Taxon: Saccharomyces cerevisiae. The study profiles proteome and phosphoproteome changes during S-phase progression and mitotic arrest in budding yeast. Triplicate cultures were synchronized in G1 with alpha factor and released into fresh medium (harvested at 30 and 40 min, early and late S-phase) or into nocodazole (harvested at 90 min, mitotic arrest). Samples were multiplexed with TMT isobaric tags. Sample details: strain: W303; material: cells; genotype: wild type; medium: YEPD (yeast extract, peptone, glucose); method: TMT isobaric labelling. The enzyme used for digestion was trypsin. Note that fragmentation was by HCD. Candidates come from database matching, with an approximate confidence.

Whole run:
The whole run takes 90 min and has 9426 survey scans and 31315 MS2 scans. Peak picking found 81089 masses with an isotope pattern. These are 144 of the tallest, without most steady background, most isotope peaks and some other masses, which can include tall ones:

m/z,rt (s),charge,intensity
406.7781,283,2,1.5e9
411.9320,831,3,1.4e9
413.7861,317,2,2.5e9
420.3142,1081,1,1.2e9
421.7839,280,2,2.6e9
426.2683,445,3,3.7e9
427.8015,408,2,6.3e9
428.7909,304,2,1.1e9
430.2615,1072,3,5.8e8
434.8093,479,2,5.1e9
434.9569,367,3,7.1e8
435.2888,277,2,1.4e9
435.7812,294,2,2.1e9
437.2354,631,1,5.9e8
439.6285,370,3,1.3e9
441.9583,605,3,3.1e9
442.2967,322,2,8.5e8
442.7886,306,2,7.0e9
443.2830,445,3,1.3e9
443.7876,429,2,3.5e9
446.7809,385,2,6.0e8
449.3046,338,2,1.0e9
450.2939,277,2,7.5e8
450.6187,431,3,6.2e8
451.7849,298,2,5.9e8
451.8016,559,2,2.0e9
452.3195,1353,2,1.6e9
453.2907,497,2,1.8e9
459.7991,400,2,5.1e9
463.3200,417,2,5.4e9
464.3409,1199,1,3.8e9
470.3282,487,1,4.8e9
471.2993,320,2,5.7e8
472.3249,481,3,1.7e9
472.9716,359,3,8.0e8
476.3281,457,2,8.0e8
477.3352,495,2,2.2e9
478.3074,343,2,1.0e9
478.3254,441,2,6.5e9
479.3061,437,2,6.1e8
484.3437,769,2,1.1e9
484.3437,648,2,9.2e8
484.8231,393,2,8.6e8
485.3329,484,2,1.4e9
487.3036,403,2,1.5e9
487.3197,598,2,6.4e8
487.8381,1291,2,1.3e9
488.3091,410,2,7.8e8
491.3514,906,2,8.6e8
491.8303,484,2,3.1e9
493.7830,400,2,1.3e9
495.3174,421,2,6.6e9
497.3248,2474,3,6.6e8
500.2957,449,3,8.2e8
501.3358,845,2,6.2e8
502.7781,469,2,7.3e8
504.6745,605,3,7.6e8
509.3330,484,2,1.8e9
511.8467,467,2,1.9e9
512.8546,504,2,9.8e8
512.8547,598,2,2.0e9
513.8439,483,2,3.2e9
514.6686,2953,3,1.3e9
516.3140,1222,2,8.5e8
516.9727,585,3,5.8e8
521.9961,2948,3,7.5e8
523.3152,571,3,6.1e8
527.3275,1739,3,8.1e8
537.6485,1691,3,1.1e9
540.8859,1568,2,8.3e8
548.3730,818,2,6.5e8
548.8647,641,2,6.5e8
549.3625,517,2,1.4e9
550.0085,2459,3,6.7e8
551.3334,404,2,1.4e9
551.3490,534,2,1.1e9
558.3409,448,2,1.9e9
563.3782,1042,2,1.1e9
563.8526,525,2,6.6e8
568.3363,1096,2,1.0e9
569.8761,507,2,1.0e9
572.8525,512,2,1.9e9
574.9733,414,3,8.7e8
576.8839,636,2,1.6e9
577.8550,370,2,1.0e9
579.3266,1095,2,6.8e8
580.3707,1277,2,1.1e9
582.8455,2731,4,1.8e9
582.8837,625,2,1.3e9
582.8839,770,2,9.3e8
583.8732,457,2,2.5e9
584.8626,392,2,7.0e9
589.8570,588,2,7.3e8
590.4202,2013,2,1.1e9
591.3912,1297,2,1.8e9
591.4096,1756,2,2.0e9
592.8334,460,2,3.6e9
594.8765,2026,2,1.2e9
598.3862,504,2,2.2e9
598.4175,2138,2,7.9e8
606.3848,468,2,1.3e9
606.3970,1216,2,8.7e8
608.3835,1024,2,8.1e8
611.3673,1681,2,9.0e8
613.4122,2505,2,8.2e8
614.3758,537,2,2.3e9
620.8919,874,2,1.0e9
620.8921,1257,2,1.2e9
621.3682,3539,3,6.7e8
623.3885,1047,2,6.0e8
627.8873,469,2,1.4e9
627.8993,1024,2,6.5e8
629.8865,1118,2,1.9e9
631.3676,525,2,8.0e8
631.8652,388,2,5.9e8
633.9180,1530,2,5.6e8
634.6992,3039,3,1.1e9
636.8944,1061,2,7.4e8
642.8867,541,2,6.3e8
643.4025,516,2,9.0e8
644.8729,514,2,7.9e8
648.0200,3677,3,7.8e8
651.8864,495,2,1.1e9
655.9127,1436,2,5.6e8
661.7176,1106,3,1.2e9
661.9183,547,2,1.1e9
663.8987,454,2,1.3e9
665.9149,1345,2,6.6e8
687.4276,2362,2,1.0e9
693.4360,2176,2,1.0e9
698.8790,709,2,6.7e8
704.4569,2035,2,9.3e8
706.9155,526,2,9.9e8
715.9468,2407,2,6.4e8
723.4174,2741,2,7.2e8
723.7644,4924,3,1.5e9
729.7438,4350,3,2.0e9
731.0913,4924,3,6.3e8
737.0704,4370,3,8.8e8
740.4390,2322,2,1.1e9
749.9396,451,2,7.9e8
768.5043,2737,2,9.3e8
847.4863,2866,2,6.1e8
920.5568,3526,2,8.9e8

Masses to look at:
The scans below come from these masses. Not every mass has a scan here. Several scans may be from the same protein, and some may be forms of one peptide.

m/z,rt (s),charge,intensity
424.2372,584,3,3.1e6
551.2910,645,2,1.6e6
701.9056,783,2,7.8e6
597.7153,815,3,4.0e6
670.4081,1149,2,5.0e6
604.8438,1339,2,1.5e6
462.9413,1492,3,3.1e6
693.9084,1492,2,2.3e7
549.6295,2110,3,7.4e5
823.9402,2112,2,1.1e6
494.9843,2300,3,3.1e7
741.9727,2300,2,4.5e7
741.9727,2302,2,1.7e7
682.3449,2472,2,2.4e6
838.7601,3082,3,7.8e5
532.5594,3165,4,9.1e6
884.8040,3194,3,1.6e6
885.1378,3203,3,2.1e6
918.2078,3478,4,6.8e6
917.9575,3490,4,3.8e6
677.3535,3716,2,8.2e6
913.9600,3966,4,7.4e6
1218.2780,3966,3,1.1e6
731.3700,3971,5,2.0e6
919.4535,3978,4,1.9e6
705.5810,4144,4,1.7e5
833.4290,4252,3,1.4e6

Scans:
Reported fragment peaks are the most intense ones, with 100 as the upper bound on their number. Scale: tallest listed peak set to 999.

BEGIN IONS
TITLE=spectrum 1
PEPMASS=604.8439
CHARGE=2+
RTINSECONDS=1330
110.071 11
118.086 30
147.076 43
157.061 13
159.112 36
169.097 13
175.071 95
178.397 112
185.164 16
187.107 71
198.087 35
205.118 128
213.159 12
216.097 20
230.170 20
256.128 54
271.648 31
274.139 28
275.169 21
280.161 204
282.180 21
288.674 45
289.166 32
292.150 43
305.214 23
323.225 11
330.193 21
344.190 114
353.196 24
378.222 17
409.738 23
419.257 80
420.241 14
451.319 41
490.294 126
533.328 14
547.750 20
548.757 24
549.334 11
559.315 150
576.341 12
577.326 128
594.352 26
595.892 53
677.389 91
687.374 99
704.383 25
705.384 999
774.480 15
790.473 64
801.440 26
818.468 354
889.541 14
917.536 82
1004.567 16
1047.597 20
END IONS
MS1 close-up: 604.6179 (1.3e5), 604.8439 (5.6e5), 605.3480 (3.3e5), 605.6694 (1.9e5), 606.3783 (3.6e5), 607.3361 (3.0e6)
ID: [+304.2071]-NASQIVSSV
How sure: very strong
Protein: Vacuolar protein sorting-associated protein 1 (VPS1, P21576)
What each peak is:
705.384 b4
818.468 b5
559.315 b3-H2O
205.118 y2
577.326 b3
490.294 b2
687.374 b4-H2O
175.071 int SS
677.389 a4
917.536 b6
419.257 b1
187.107 y2-H2O
790.473 a5
147.076 int SS-CO
292.150 y3
198.087 int SQ-H2O
118.086 y1
274.139 y3-H2O
801.440 b5-NH3
305.214 cleaved tag
216.097 int SQ
185.164 int IV-CO
1004.567 b7
889.541 a6
157.061 int SS-H2O
213.159 int IV
549.334 a3

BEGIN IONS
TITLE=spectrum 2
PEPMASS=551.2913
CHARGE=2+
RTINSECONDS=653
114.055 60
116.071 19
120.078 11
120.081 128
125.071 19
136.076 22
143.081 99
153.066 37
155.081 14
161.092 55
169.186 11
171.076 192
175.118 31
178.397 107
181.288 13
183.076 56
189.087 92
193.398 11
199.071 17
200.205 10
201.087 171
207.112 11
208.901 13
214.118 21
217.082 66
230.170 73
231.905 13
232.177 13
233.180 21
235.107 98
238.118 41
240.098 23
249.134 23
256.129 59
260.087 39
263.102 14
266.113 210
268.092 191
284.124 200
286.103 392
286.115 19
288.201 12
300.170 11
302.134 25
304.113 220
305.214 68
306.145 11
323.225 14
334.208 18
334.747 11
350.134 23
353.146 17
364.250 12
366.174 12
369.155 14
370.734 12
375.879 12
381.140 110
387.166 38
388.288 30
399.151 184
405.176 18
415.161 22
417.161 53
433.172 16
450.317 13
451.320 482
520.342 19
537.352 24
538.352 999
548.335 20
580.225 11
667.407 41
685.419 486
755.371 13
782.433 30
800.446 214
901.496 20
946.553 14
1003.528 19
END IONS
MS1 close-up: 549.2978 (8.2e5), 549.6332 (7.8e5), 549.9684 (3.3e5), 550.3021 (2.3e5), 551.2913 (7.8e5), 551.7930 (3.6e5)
ID: [+42.0106]-ASTDFSK[+304.2071]
How sure: very strong
Protein: Elongation factor 1-beta (EFB1, P32471)
What each peak is:
538.352 y2
685.419 y3
451.320 y1
286.103 int STD-H2O
304.113 int STD
800.446 y4
284.124 b3-H2O
171.076 int ST-H2O
399.151 b4-H2O
201.087 b2
120.081 imm(F)
235.107 int FS
189.087 int ST
305.214 cleaved tag
217.082 int TD
114.055 b1
183.076 b2-H2O
161.092 int ST-CO
417.161 b4
667.407 y3-H2O
782.433 y4-H2O
302.134 b3
350.134 int DFS
901.496 y5
520.342 y2-H2O
199.071 int TD-H2O
263.102 int DF
207.112 int FS-CO

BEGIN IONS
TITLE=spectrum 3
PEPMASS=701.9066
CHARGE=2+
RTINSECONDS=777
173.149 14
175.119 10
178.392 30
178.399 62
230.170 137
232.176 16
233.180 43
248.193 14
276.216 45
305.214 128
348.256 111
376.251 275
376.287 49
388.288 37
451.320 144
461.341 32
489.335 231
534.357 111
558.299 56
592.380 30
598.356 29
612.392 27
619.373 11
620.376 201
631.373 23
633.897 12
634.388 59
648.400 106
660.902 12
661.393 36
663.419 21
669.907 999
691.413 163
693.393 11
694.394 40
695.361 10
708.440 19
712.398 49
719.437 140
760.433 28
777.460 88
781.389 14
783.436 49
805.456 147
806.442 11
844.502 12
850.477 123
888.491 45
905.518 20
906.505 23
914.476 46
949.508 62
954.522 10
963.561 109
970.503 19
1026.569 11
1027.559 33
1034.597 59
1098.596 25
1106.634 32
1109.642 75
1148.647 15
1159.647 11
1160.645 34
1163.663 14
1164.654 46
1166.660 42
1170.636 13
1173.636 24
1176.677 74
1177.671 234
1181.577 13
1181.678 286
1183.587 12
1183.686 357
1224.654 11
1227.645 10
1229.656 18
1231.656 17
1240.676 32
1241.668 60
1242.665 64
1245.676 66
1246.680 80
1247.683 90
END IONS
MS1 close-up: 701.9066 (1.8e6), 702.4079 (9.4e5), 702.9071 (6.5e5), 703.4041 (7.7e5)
ID: [+304.2071]-ALMANM[+15.9949]K[+304.2071]
How sure: very strong
Protein: Translation machinery-associated protein 7 (TMA7, Q3E764)
What each peak is:
669.907 prec-CH4SO++
376.251 b1
489.335 b2
620.376 b3
691.413 b4
805.456 b5
451.320 y1
719.437 y4-CH4SO
305.214 cleaved tag
850.477 y5-CH4SO
348.256 a1
534.357 y2-CH4SO
963.561 y6-CH4SO
648.400 y3-CH4SO
777.460 a5
783.436 y4
712.398 y3
914.476 y5
888.491 b6-CH4SO
1027.559 y6
461.341 a2
592.380 a3
598.356 y2
663.419 a4
693.393 prec-NH3++

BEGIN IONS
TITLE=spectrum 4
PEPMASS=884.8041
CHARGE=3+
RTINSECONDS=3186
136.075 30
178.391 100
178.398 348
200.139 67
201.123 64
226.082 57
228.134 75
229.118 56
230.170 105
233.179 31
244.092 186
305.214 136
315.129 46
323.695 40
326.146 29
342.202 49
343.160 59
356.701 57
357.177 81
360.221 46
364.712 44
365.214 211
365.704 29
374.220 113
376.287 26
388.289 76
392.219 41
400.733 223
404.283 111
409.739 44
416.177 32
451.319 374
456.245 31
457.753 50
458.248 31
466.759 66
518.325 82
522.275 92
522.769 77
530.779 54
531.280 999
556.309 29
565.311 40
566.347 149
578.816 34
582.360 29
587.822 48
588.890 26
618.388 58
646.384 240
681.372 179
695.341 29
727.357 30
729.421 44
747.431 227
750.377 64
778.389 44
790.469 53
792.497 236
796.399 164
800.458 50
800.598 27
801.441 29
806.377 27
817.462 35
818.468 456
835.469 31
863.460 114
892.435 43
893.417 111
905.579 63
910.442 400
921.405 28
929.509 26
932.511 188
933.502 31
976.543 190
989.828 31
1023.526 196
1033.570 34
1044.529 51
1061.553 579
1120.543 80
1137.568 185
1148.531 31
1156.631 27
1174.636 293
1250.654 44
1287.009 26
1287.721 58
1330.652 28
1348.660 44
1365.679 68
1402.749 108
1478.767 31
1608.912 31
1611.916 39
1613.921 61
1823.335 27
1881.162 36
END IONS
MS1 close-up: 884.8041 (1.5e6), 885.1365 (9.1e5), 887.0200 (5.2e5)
ID: [+304.2071]-VNQTANELIDLNINDDDK[+304.2071]
How sure: very strong
Protein: Vacuolar protein sorting-associated protein 1 (VPS1, P21576)
What each peak is:
1061.553 b7
818.468 b5
910.442 y5
451.319 y1
1174.636 b8
646.384 b3
747.431 b4
1023.526 y6
932.511 b6
244.092 int NE
1137.568 y7
681.372 y3
796.399 y4
566.347 y2
305.214 cleaved tag
893.417 y5-NH3
404.283 b1
1402.749 b10
518.325 b2
357.177 int NEL
1120.543 y7-NH3
228.134 int LN
1365.679 y9
200.139 int LN-CO
201.123 int ID-CO
750.377 y17+++
343.160 int DLN
1287.721 b9
618.388 a3
226.082 int NE-H2O
229.118 int ID
790.469 a5
1044.529 b7-NH3
800.458 b5-H2O
342.202 int LID
315.129 int ANE
778.389 y4-H2O
1348.660 y9-NH3
1250.654 y8
729.421 b4-H2O
892.435 y5-H2O
416.177 int TANE
456.245 int IDLN
1478.767 y10
801.441 b5-NH3
1156.631 b8-H2O
376.287 a1

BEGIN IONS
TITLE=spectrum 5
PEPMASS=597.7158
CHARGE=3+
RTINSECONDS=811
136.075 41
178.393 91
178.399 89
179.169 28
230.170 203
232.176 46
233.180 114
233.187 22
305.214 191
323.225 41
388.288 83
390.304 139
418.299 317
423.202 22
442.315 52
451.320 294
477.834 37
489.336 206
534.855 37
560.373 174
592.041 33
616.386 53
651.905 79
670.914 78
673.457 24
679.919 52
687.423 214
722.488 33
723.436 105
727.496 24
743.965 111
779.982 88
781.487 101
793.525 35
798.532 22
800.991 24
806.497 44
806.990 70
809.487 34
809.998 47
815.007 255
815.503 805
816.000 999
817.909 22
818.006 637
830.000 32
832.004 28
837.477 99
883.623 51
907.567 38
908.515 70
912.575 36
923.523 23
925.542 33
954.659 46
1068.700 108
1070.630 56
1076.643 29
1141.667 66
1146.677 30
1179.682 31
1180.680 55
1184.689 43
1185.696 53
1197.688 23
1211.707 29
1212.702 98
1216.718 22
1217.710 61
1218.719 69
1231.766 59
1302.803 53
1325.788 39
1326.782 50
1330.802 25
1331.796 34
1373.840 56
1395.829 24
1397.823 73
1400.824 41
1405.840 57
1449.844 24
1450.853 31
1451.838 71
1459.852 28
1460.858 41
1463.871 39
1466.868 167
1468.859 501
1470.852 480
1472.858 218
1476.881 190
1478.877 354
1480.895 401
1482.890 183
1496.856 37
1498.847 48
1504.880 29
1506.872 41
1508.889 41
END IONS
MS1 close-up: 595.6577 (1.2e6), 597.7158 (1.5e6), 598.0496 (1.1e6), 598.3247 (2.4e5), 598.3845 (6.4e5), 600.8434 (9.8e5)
ID: [+304.2071]-IAAYNAK[+304.2071]K[+304.2071]
How sure: very strong
Protein: Elongation factor 1-beta (EFB1, P32471)
What each peak is:
418.299 b1
451.320 y1
687.423 y7++
489.336 b2
305.214 cleaved tag
560.373 b3
390.304 a1
1068.700 y4
723.436 b4
837.477 b5
651.905 y6++
670.914 b7++
908.515 b6
1231.766 y5
1373.840 y7
1302.803 y6
616.386 y5++
442.315 y2++
883.623 y2
954.659 y3
136.075 imm(Y)
534.855 y4++
477.834 y3++
809.487 a5
592.041 prec-NH3+++

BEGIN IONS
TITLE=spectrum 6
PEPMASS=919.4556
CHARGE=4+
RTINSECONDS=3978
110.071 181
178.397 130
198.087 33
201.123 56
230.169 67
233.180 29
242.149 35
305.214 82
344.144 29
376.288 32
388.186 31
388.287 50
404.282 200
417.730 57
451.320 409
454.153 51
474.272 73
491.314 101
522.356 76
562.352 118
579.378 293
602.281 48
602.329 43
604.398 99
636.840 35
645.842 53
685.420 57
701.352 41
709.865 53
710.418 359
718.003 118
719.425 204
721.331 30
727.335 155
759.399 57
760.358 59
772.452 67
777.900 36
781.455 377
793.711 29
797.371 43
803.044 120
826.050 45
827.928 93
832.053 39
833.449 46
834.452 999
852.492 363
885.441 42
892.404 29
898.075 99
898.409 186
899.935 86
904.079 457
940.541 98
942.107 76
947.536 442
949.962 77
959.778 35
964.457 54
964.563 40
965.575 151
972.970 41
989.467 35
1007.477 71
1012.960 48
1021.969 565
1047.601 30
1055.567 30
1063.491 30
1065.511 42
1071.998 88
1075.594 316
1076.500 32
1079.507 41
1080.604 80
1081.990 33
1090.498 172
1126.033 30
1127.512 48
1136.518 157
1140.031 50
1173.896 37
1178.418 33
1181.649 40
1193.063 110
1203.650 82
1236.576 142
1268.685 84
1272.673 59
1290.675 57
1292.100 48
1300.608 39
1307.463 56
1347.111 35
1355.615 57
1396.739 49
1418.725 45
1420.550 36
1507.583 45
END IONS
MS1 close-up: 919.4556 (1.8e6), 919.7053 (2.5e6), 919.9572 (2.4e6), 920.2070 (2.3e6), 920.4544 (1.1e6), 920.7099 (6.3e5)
ID: unknown

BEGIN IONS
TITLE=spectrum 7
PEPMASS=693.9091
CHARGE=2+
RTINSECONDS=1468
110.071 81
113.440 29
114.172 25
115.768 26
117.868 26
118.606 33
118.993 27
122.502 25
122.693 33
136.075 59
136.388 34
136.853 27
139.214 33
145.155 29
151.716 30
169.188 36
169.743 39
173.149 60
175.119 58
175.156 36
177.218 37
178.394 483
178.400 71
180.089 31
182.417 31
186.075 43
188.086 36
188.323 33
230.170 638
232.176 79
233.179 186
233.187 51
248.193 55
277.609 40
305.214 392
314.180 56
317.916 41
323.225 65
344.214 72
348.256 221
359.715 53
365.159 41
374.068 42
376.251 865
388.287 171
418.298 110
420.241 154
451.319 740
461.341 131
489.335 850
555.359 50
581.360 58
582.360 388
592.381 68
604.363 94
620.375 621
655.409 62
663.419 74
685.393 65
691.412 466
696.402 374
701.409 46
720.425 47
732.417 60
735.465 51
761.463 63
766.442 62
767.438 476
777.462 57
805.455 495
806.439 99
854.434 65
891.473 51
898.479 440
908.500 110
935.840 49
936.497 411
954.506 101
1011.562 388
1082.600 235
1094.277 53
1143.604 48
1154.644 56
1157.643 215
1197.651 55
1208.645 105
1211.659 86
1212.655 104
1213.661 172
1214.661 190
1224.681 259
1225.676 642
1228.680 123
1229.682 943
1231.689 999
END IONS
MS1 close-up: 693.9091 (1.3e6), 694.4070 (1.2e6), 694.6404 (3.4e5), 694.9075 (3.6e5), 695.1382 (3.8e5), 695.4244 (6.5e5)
Compared with scan 3, this peptide measures about 16.00 Da lighter. Recurring here: that scan's b1, b2, b3, b4, b5 and y1. Moved by the same mass: that scan's y2 to 582.360, y3 to 696.402, y4 to 767.438, y5 to 898.479, y6 to 1011.562.
ID: [+304.2071]-ALMANMK[+304.2071]
How sure: very strong
Protein: Translation machinery-associated protein 7 (TMA7, Q3E764)
What each peak is:
376.251 b1
489.335 b2
451.319 y1
620.375 b3
805.455 b5
767.438 y4
691.412 b4
898.479 y5
936.497 b6
305.214 cleaved tag
582.360 y2
1011.562 y6
696.402 y3
348.256 a1
461.341 a2
908.500 a6
663.419 a4
592.381 a3
685.393 prec-NH3++
777.462 a5

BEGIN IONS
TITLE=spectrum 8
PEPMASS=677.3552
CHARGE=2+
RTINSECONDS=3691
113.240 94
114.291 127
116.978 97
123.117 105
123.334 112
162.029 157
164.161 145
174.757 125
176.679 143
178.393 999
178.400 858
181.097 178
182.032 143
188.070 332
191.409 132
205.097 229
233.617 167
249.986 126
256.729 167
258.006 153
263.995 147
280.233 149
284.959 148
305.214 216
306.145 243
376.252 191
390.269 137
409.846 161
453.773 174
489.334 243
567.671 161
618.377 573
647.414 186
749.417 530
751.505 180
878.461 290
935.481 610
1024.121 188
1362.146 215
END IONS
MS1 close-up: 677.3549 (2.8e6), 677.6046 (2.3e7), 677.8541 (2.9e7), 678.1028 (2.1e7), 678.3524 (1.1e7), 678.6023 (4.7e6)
ID: [+304.2071]-AIEMEGLTW
How sure: very strong
Protein: Elongation factor 1-beta (EFB1, P32471)
What each peak is:
935.481 b6
618.377 b3
749.417 b4
878.461 b5
489.334 b2
306.145 y2
205.097 y1
305.214 cleaved tag
376.252 b1

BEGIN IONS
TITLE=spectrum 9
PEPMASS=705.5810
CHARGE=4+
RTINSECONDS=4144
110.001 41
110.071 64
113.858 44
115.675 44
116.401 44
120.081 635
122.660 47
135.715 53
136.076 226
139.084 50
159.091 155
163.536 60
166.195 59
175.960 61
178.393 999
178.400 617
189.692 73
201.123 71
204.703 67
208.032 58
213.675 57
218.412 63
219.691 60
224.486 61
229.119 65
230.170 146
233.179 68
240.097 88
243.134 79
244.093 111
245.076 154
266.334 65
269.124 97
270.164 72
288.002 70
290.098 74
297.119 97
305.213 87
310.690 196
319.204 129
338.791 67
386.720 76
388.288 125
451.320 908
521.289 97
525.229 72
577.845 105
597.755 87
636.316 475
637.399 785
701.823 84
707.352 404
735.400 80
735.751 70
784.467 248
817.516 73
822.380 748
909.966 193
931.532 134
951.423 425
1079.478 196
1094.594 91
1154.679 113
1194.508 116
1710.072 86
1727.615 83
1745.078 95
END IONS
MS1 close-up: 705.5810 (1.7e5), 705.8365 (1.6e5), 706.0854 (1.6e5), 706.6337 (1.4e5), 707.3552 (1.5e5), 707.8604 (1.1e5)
ID: [+304.2071]-SEDADEQDSSDLEYFFWK[+304.2071]
How sure: strong
Protein: Pheromone-processing carboxypeptidase KEX1 (KEX1, P09620)
What each peak is:
451.320 y1
637.399 y2
822.380 b5
120.081 imm(F)
636.316 b3
951.423 b6
707.352 b4
784.467 y3
136.076 imm(Y)
1079.478 b7
310.690 y2-NH3++
159.091 imm(W)
245.076 int ED
931.532 y4
319.204 y2++
1194.508 b8
244.093 int QD
521.289 b2
1094.594 y5
305.213 cleaved tag
243.134 int LE
290.098 int DSS
201.123 int DL-CO
229.119 int DL

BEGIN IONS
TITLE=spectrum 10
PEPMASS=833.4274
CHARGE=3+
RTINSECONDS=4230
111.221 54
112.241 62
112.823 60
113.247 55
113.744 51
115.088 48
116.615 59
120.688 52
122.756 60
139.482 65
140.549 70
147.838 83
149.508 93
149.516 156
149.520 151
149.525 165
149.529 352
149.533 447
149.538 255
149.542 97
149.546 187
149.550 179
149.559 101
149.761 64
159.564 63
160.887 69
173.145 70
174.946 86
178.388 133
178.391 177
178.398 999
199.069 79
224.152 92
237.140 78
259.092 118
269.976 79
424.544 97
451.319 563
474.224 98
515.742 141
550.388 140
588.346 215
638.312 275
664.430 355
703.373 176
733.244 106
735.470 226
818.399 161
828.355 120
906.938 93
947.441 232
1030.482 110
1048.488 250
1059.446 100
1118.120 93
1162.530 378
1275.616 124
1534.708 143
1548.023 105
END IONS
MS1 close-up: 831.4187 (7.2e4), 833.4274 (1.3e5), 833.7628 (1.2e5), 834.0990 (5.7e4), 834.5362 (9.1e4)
ID: [+304.2071]-PWDDETNLEEMVANVK[+304.2071]
How sure: very strong
Protein: Elongation factor 1-beta (EFB1, P32471)
What each peak is:
451.319 y1
1162.530 b7
664.430 y3
1048.488 b6
947.441 b5
735.470 y4
588.346 b2
703.373 b3
818.399 b4
550.388 y2
1275.616 b8
1030.482 b6-H2O

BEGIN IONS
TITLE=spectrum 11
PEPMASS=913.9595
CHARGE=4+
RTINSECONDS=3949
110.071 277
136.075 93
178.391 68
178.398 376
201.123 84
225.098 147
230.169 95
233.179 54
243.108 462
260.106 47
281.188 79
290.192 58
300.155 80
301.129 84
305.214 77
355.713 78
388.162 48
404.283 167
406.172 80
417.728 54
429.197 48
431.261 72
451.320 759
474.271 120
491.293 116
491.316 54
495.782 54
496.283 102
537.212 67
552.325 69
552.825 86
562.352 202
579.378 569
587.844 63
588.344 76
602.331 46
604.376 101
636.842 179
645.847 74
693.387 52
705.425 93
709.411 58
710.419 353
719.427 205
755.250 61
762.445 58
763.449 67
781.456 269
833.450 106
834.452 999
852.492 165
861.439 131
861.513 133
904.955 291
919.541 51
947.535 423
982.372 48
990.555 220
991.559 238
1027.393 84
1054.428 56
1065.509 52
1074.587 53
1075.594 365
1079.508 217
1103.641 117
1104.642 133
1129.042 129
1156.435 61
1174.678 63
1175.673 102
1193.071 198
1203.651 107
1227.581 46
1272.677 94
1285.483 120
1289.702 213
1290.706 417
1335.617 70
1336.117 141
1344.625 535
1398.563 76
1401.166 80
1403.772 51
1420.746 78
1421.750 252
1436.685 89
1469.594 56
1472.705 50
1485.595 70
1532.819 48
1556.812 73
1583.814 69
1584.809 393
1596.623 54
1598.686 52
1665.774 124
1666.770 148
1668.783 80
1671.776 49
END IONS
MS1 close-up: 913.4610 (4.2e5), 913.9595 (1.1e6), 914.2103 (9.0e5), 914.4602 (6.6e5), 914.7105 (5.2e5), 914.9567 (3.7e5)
ID: [+304.2071]-VSLDDLQQSIEEDEDHVQSTDIAAMQK[+304.2071]
How sure: very strong
Protein: Elongation factor 1-beta (EFB1, P32471)
What each peak is:
834.452 b5
451.320 y1
579.378 y2
1344.625 b21++
947.535 b6
1075.594 b7
710.419 y3
110.071 imm(H)
781.456 y4
1079.508 b16++
719.427 b4
562.352 y2-NH3
1193.071 b18++
404.283 b1
852.492 y5
1336.117 b21-NH3++
1129.042 b17++
1203.651 b8
1272.677 b9-H2O
1436.685 b23++
201.123 int SL
300.155 int DIA
1401.166 b22++
355.713 y3++
305.214 cleaved tag
1335.617 b21-H2O++
763.449 y4-H2O
290.192 y2++
491.316 b2
693.387 y3-NH3
919.541 a6
1403.772 b10
1532.819 b11
260.106 int MQ
1227.581 b19-H2O++

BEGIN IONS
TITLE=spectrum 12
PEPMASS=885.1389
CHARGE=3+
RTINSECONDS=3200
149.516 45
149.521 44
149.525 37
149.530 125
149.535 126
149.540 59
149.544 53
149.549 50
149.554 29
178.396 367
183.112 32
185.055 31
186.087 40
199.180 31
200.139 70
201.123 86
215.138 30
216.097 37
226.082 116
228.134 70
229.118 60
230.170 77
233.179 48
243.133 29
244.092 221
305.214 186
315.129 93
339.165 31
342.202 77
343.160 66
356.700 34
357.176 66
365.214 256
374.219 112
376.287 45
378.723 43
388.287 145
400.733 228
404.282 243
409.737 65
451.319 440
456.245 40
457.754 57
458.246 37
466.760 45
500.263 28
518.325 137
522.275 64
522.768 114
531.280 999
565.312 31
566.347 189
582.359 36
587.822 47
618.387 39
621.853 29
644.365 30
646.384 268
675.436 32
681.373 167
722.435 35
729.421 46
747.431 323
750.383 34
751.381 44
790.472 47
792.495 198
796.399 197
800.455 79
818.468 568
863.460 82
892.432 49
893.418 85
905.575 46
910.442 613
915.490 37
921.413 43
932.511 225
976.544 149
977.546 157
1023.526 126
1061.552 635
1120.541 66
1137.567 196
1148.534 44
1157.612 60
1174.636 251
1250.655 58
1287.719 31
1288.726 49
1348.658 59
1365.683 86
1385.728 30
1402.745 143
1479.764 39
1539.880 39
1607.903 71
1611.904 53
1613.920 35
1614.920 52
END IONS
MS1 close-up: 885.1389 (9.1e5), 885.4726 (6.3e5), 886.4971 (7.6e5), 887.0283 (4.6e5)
ID: [+304.2071]-VNQTANELIDLNINDDDK[+304.2071] with an M+1 precursor
How sure: very strong
Protein: Vacuolar protein sorting-associated protein 1 (VPS1, P21576)
What each peak is:
1061.552 b7
910.442 y5
818.468 b5
451.319 y1
747.431 b4
646.384 b3
1174.636 b8
404.282 b1
932.511 b6
244.092 int NE
796.399 y4
1137.567 y7
566.347 y2
305.214 cleaved tag
681.373 y3
1402.745 b10
518.325 b2
1023.526 y6
226.082 int NE-H2O
315.129 int ANE
201.123 int ID-CO
1365.683 y9
893.418 y5-NH3
800.455 b5-H2O
342.202 int LID
228.134 int LN
200.139 int LN-CO
343.160 int DLN
1120.541 y7-NH3
357.176 int NEL
229.118 int ID
1157.612 b8-NH3
1348.658 y9-NH3
1250.655 y8
892.432 y5-H2O
1288.726 b9 iso1
790.472 a5
729.421 b4-H2O
376.287 a1
186.087 int AN
456.245 int IDLN
618.387 a3
216.097 int NE-CO
915.490 b6-NH3
750.383 y17+++
339.165 int NEL-H2O
1287.719 b9
215.138 int EL-CO
1385.728 b10-NH3
243.133 int EL

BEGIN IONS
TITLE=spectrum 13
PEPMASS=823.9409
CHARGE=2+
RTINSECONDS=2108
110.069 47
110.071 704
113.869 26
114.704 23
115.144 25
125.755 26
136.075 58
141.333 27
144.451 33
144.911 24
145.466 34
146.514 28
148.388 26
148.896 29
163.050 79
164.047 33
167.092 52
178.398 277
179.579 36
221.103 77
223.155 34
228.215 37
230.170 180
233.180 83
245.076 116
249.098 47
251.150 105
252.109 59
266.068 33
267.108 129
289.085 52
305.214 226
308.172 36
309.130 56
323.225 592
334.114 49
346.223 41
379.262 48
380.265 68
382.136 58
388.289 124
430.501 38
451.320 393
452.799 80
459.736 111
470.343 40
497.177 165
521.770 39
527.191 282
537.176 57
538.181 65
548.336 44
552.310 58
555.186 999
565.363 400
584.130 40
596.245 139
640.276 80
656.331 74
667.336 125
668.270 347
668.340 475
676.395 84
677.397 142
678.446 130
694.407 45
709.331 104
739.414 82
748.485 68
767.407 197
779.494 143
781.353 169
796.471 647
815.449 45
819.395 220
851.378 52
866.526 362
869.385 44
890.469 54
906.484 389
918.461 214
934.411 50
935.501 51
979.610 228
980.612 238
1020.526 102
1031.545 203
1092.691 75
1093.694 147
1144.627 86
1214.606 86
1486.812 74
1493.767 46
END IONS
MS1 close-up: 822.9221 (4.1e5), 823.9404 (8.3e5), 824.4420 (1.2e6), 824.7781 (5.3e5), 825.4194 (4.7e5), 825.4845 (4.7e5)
ID: [+42.0106]-MDEHLISTINK[+304.2071]
How sure: very strong
Protein: Vacuolar protein sorting-associated protein 1 (VPS1, P21576)
What each peak is:
555.186 b4
110.071 imm(H)
565.363 y2
451.320 y1
866.526 y5
668.270 b5
527.191 a4
980.612 y6 iso1
979.610 y6
305.214 cleaved tag
781.353 b6
779.494 y4
678.446 y3
640.276 a5
1092.691 y7
382.136 int DEH
537.176 b4-H2O
289.085 b2
548.336 y2-NH3

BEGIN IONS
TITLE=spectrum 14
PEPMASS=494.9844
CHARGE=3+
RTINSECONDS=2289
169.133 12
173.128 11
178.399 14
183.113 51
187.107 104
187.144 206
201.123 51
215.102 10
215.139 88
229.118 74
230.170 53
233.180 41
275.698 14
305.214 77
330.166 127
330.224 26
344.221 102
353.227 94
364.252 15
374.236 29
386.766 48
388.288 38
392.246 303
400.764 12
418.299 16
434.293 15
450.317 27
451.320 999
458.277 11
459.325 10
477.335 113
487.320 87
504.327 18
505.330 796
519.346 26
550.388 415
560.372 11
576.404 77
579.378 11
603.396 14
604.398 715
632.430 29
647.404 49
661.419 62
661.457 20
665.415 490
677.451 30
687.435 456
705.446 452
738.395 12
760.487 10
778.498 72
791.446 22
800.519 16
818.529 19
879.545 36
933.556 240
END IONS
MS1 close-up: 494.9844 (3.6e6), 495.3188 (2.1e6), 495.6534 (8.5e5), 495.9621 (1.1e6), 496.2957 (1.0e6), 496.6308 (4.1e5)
ID: [+304.2071]-SIVTLDVK[+304.2071]
How sure: very strong
Protein: Elongation factor 1-beta (EFB1, P32471)
What each peak is:
451.320 y1
505.330 b2
604.398 b3
665.415 y3
687.435 b4-H2O
705.446 b4
550.388 y2
392.246 b1
933.556 b6
187.144 int TL-CO
330.166 int TLD
477.335 a2
187.107 int DV-CO
215.139 int TL
487.320 b2-H2O
305.214 cleaved tag
576.404 a3
229.118 int LD
778.498 y4
201.123 int VT
183.113 int VT-H2O
647.404 y3-H2O
879.545 y5
677.451 a4
818.529 b5
800.519 b5-H2O
434.293 y1-NH3
364.252 a1
275.698 y2++
173.128 int VT-CO
215.102 int DV
760.487 y4-H2O

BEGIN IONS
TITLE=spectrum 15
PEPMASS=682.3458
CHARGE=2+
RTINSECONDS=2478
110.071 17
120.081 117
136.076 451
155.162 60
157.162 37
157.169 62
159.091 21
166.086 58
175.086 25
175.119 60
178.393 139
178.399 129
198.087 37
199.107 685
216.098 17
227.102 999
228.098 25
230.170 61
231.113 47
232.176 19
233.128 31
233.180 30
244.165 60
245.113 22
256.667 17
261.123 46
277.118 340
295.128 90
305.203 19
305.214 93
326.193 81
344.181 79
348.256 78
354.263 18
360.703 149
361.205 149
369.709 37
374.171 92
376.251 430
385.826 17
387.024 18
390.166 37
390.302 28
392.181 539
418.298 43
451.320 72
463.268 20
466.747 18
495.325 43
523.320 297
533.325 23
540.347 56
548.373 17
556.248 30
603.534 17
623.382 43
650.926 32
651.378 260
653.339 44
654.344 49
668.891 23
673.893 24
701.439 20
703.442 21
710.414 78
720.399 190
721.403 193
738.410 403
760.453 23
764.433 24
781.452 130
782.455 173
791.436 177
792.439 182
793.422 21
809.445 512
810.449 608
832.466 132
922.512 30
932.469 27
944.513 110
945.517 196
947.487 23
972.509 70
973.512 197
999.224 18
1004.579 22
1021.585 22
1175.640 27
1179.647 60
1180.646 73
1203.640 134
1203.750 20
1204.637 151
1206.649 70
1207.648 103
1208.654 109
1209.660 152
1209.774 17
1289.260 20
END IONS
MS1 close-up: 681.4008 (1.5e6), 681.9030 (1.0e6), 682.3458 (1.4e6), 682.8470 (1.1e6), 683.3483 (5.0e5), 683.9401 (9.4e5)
ID: [+304.2071]-AFQSAYPEF
How sure: very strong
Protein: Elongation factor 1-beta (EFB1, P32471)
What each peak is:
392.181 y3
809.445 b5
136.076 imm(Y)
376.251 b1
738.410 b4
277.118 y2-H2O
523.320 b2
651.378 b3
720.399 b4-H2O
792.439 b5-H2O iso1
791.436 b5-H2O
781.452 a5
120.081 imm(F)
944.513 a6
305.214 cleaved tag
374.171 y3-H2O
295.128 y2
710.414 a4
348.256 a1
972.509 b6
166.086 y1
495.325 a2
623.382 a3
390.166 int YPE

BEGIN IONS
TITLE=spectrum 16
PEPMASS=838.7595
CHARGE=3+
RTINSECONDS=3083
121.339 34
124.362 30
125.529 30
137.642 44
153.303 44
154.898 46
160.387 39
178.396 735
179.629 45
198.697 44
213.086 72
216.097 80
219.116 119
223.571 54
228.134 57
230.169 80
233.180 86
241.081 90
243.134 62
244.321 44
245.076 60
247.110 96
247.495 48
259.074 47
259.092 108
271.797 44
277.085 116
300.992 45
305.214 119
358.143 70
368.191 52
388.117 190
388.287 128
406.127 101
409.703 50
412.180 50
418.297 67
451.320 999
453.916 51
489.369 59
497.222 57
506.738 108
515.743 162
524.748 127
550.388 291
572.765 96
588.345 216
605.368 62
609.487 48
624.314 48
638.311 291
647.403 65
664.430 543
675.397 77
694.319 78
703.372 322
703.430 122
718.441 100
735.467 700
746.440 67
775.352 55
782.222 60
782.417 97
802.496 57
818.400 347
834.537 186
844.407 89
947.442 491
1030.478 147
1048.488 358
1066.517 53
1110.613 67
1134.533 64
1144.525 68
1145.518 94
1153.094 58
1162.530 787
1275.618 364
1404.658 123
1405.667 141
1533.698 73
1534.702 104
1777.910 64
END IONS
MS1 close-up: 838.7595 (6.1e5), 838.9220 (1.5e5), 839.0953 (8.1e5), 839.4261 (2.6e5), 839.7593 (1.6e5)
Compared with scan 10, this peptide measures about 16.00 Da heavier. The peaks in common include scan 10's b5, b6, b7, b8, y1, y2, y3 and y4.
ID: [+304.2071]-PWDDETNLEEM[+15.9949]VANVK[+304.2071]
How sure: very strong
Protein: Elongation factor 1-beta (EFB1, P32471)
What each peak is:
451.320 y1
1162.530 b7
735.467 y4
664.430 y3
947.442 b5
1275.618 b8
1048.488 b6
818.400 b4
703.372 b3
550.388 y2
588.345 b2
388.117 int EEM[+15.9949]-H2O
834.537 y5
1030.478 b6-H2O
1405.667 b9 iso1
1404.658 b9
219.116 int M[+15.9949]V-CO
305.214 cleaved tag
277.085 int EM[+15.9949]
259.092 int EE
1534.702 b10 iso1
406.127 int EEM[+15.9949]
718.441 y4-NH3
247.110 int M[+15.9949]V
241.081 int EE-H2O
216.097 int TN
1533.698 b10
1144.525 b7-H2O
1110.613 y7
647.403 y3-NH3
1134.533 a7
243.134 int LE
245.076 int DE
228.134 int NL
259.074 int EM[+15.9949]-H2O

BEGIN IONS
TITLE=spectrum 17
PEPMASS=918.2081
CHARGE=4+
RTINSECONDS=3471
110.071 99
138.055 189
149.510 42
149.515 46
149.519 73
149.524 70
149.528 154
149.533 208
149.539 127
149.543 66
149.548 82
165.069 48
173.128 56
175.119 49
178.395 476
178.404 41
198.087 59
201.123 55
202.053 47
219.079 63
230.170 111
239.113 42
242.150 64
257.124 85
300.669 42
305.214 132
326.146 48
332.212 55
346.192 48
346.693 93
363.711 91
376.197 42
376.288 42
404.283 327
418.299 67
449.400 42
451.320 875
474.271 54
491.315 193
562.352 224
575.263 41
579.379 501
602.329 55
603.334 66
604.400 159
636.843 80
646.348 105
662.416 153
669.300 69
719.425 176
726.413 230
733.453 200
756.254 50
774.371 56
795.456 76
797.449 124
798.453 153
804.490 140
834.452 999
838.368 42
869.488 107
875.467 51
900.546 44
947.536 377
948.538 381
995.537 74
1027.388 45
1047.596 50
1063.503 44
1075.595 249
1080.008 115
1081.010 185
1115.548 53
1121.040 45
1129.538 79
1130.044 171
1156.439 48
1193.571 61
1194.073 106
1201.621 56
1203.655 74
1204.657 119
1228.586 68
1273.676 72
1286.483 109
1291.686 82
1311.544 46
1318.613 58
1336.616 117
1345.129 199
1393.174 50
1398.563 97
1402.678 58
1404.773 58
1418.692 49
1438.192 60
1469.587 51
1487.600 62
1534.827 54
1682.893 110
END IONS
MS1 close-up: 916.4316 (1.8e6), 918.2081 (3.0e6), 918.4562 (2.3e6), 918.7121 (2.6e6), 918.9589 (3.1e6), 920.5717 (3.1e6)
ID: [+304.2071]-VSLDDLQQSIEEDEDHVQSTDIAAM[+15.9949]QK[+304.2071] with an M+1 precursor
How sure: moderate
Not ruled out: [+304.2071]-VSLDDLQQ[+0.9840]SIEEDEDHVQSTDIAAM[+15.9949]QK[+304.2071], very weak
Deamidation and a 13C precursor both add about 1 Da.
Protein: Elongation factor 1-beta (EFB1, P32471), if the peptide is right
What each peak is (top candidate):
834.452 b5
451.320 y1
579.379 y2
948.538 b6 iso1
947.536 b6
404.283 b1
1075.595 b7
726.413 y3
562.352 y2-NH3
733.453 y4-CH4SO
491.315 b2
719.425 b4
604.400 b3
798.453 y4 iso1
662.416 y3-CH4SO
804.490 y5-CH4SO
305.214 cleaved tag
797.449 y4
1204.657 b8 iso1
110.071 imm(H)
363.711 y3++
1203.655 b8
1047.596 a7
376.288 a1

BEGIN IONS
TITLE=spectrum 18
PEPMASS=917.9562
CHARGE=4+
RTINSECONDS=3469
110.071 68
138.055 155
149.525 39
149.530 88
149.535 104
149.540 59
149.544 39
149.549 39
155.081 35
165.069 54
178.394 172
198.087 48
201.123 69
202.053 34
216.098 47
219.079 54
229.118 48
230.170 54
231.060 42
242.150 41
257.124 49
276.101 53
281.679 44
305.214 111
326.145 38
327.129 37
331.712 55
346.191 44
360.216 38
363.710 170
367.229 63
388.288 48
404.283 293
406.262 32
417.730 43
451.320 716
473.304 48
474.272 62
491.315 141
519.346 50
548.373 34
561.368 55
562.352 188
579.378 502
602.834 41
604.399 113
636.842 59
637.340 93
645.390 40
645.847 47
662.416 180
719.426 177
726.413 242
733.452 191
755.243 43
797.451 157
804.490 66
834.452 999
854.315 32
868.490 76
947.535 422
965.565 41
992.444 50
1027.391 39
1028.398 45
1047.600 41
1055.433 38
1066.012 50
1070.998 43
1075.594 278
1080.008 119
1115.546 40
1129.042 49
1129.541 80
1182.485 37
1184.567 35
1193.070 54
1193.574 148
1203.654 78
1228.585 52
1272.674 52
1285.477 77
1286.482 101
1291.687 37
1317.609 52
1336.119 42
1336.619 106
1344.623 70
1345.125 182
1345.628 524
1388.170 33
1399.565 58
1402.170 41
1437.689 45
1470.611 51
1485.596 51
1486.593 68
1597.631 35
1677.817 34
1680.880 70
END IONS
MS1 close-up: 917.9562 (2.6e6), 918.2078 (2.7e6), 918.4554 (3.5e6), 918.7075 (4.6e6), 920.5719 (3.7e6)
Compared with scan 11, this peptide measures about 15.99 Da heavier. Shared peaks include scan 11's b6, b7, b8, b17++, b18++, b21++, y1 and y2. Moved by the same mass, divided by the ion's charge: that scan's y3 to 726.413, y3++ to 363.710, y4 to 797.451, y5 to 868.490.
ID: [+304.2071]-VSLDDLQQSIEEDEDHVQSTDIAAM[+15.9949]QK[+304.2071]
How sure: very strong
Protein: Elongation factor 1-beta (EFB1, P32471)
What each peak is:
834.452 b5
451.320 y1
1345.628 b21++ iso2
579.378 y2
947.535 b6
404.283 b1
1075.594 b7
726.413 y3
733.452 y4-CH4SO
562.352 y2-NH3
1345.125 b21++ iso1
662.416 y3-CH4SO
719.426 b4
363.710 y3++
797.451 y4
1193.574 b18++ iso1
491.315 b2
604.399 b3
305.214 cleaved tag
1336.619 b21-NH3++ iso1
1129.541 b17++ iso1
1203.654 b8
868.490 y5
1344.623 b21++
201.123 int SL
110.071 imm(H)
804.490 y5-CH4SO
331.712 y3-CH4SO++
561.368 y2-H2O
219.079 int AM[+15.9949]
1193.070 b18++
276.101 int M[+15.9949]Q
1272.674 b9-H2O
257.124 int QQ
1129.042 b17++
198.087 int QS-H2O
229.118 int LD
473.304 b2-H2O
216.098 int QS
281.679 y2-NH3++
1070.998 b16-NH3++
1336.119 b21-NH3++
231.060 int DD
1047.600 a7
242.150 int LQ
1184.567 b18-NH3++

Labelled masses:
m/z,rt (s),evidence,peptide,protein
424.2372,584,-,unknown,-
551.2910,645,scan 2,[+42.0106]-ASTDFSK[+304.2071],EFB1
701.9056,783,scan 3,[+304.2071]-ALMANM[+15.9949]K[+304.2071],TMA7
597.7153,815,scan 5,[+304.2071]-IAAYNAK[+304.2071]K[+304.2071],EFB1
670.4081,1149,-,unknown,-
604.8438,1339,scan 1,[+304.2071]-NASQIVSSV,VPS1
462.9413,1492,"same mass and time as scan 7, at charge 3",[+304.2071]-ALMANMK[+304.2071],TMA7
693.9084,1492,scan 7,[+304.2071]-ALMANMK[+304.2071],TMA7
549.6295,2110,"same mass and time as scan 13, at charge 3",[+42.0106]-MDEHLISTINK[+304.2071],VPS1
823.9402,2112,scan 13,[+42.0106]-MDEHLISTINK[+304.2071],VPS1
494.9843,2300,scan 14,[+304.2071]-SIVTLDVK[+304.2071],EFB1
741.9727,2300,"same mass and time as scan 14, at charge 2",[+304.2071]-SIVTLDVK[+304.2071],EFB1
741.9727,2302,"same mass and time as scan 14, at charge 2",[+304.2071]-SIVTLDVK[+304.2071],EFB1
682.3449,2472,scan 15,[+304.2071]-AFQSAYPEF,EFB1
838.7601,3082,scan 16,[+304.2071]-PWDDETNLEEM[+15.9949]VANVK[+304.2071],EFB1
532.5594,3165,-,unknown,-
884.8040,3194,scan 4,[+304.2071]-VNQTANELIDLNINDDDK[+304.2071],VPS1
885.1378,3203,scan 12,[+304.2071]-VNQTANELIDLNINDDDK[+304.2071] with an M+1 precursor,VPS1
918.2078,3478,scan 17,[+304.2071]-VSLDDLQQSIEEDEDHVQSTDIAAM[+15.9949]QK[+304.2071] with an M+1 precursor (uncertain),"EFB1, if the peptide is right"
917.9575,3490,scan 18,[+304.2071]-VSLDDLQQSIEEDEDHVQSTDIAAM[+15.9949]QK[+304.2071],EFB1
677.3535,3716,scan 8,[+304.2071]-AIEMEGLTW,EFB1
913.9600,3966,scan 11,[+304.2071]-VSLDDLQQSIEEDEDHVQSTDIAAMQK[+304.2071],EFB1
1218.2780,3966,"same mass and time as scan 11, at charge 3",[+304.2071]-VSLDDLQQSIEEDEDHVQSTDIAAMQK[+304.2071],EFB1
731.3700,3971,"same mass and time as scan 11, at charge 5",[+304.2071]-VSLDDLQQSIEEDEDHVQSTDIAAMQK[+304.2071],EFB1
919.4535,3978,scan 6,unknown,-
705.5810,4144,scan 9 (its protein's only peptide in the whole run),[+304.2071]-SEDADEQDSSDLEYFFWK[+304.2071],KEX1 (rests on one peptide)
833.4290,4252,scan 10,[+304.2071]-PWDDETNLEEMVANVK[+304.2071],EFB1

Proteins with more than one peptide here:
- Scans 1, 4, 12 and 13: 3 peptides of Vacuolar protein sorting-associated protein 1 (VPS1, P21576). These scans cover residues 1-11, 84-101 and 696-704 of its 704 residues.
- Scans 2, 5, 8, 10, 11, 14, 15, 16 and 18: 7 peptides of Elongation factor 1-beta (EFB1, P32471). These scans cover residues 2-8, 40-48, 103-110, 121-153 and 179-205 of its 206 residues. Scan 17 may belong here too.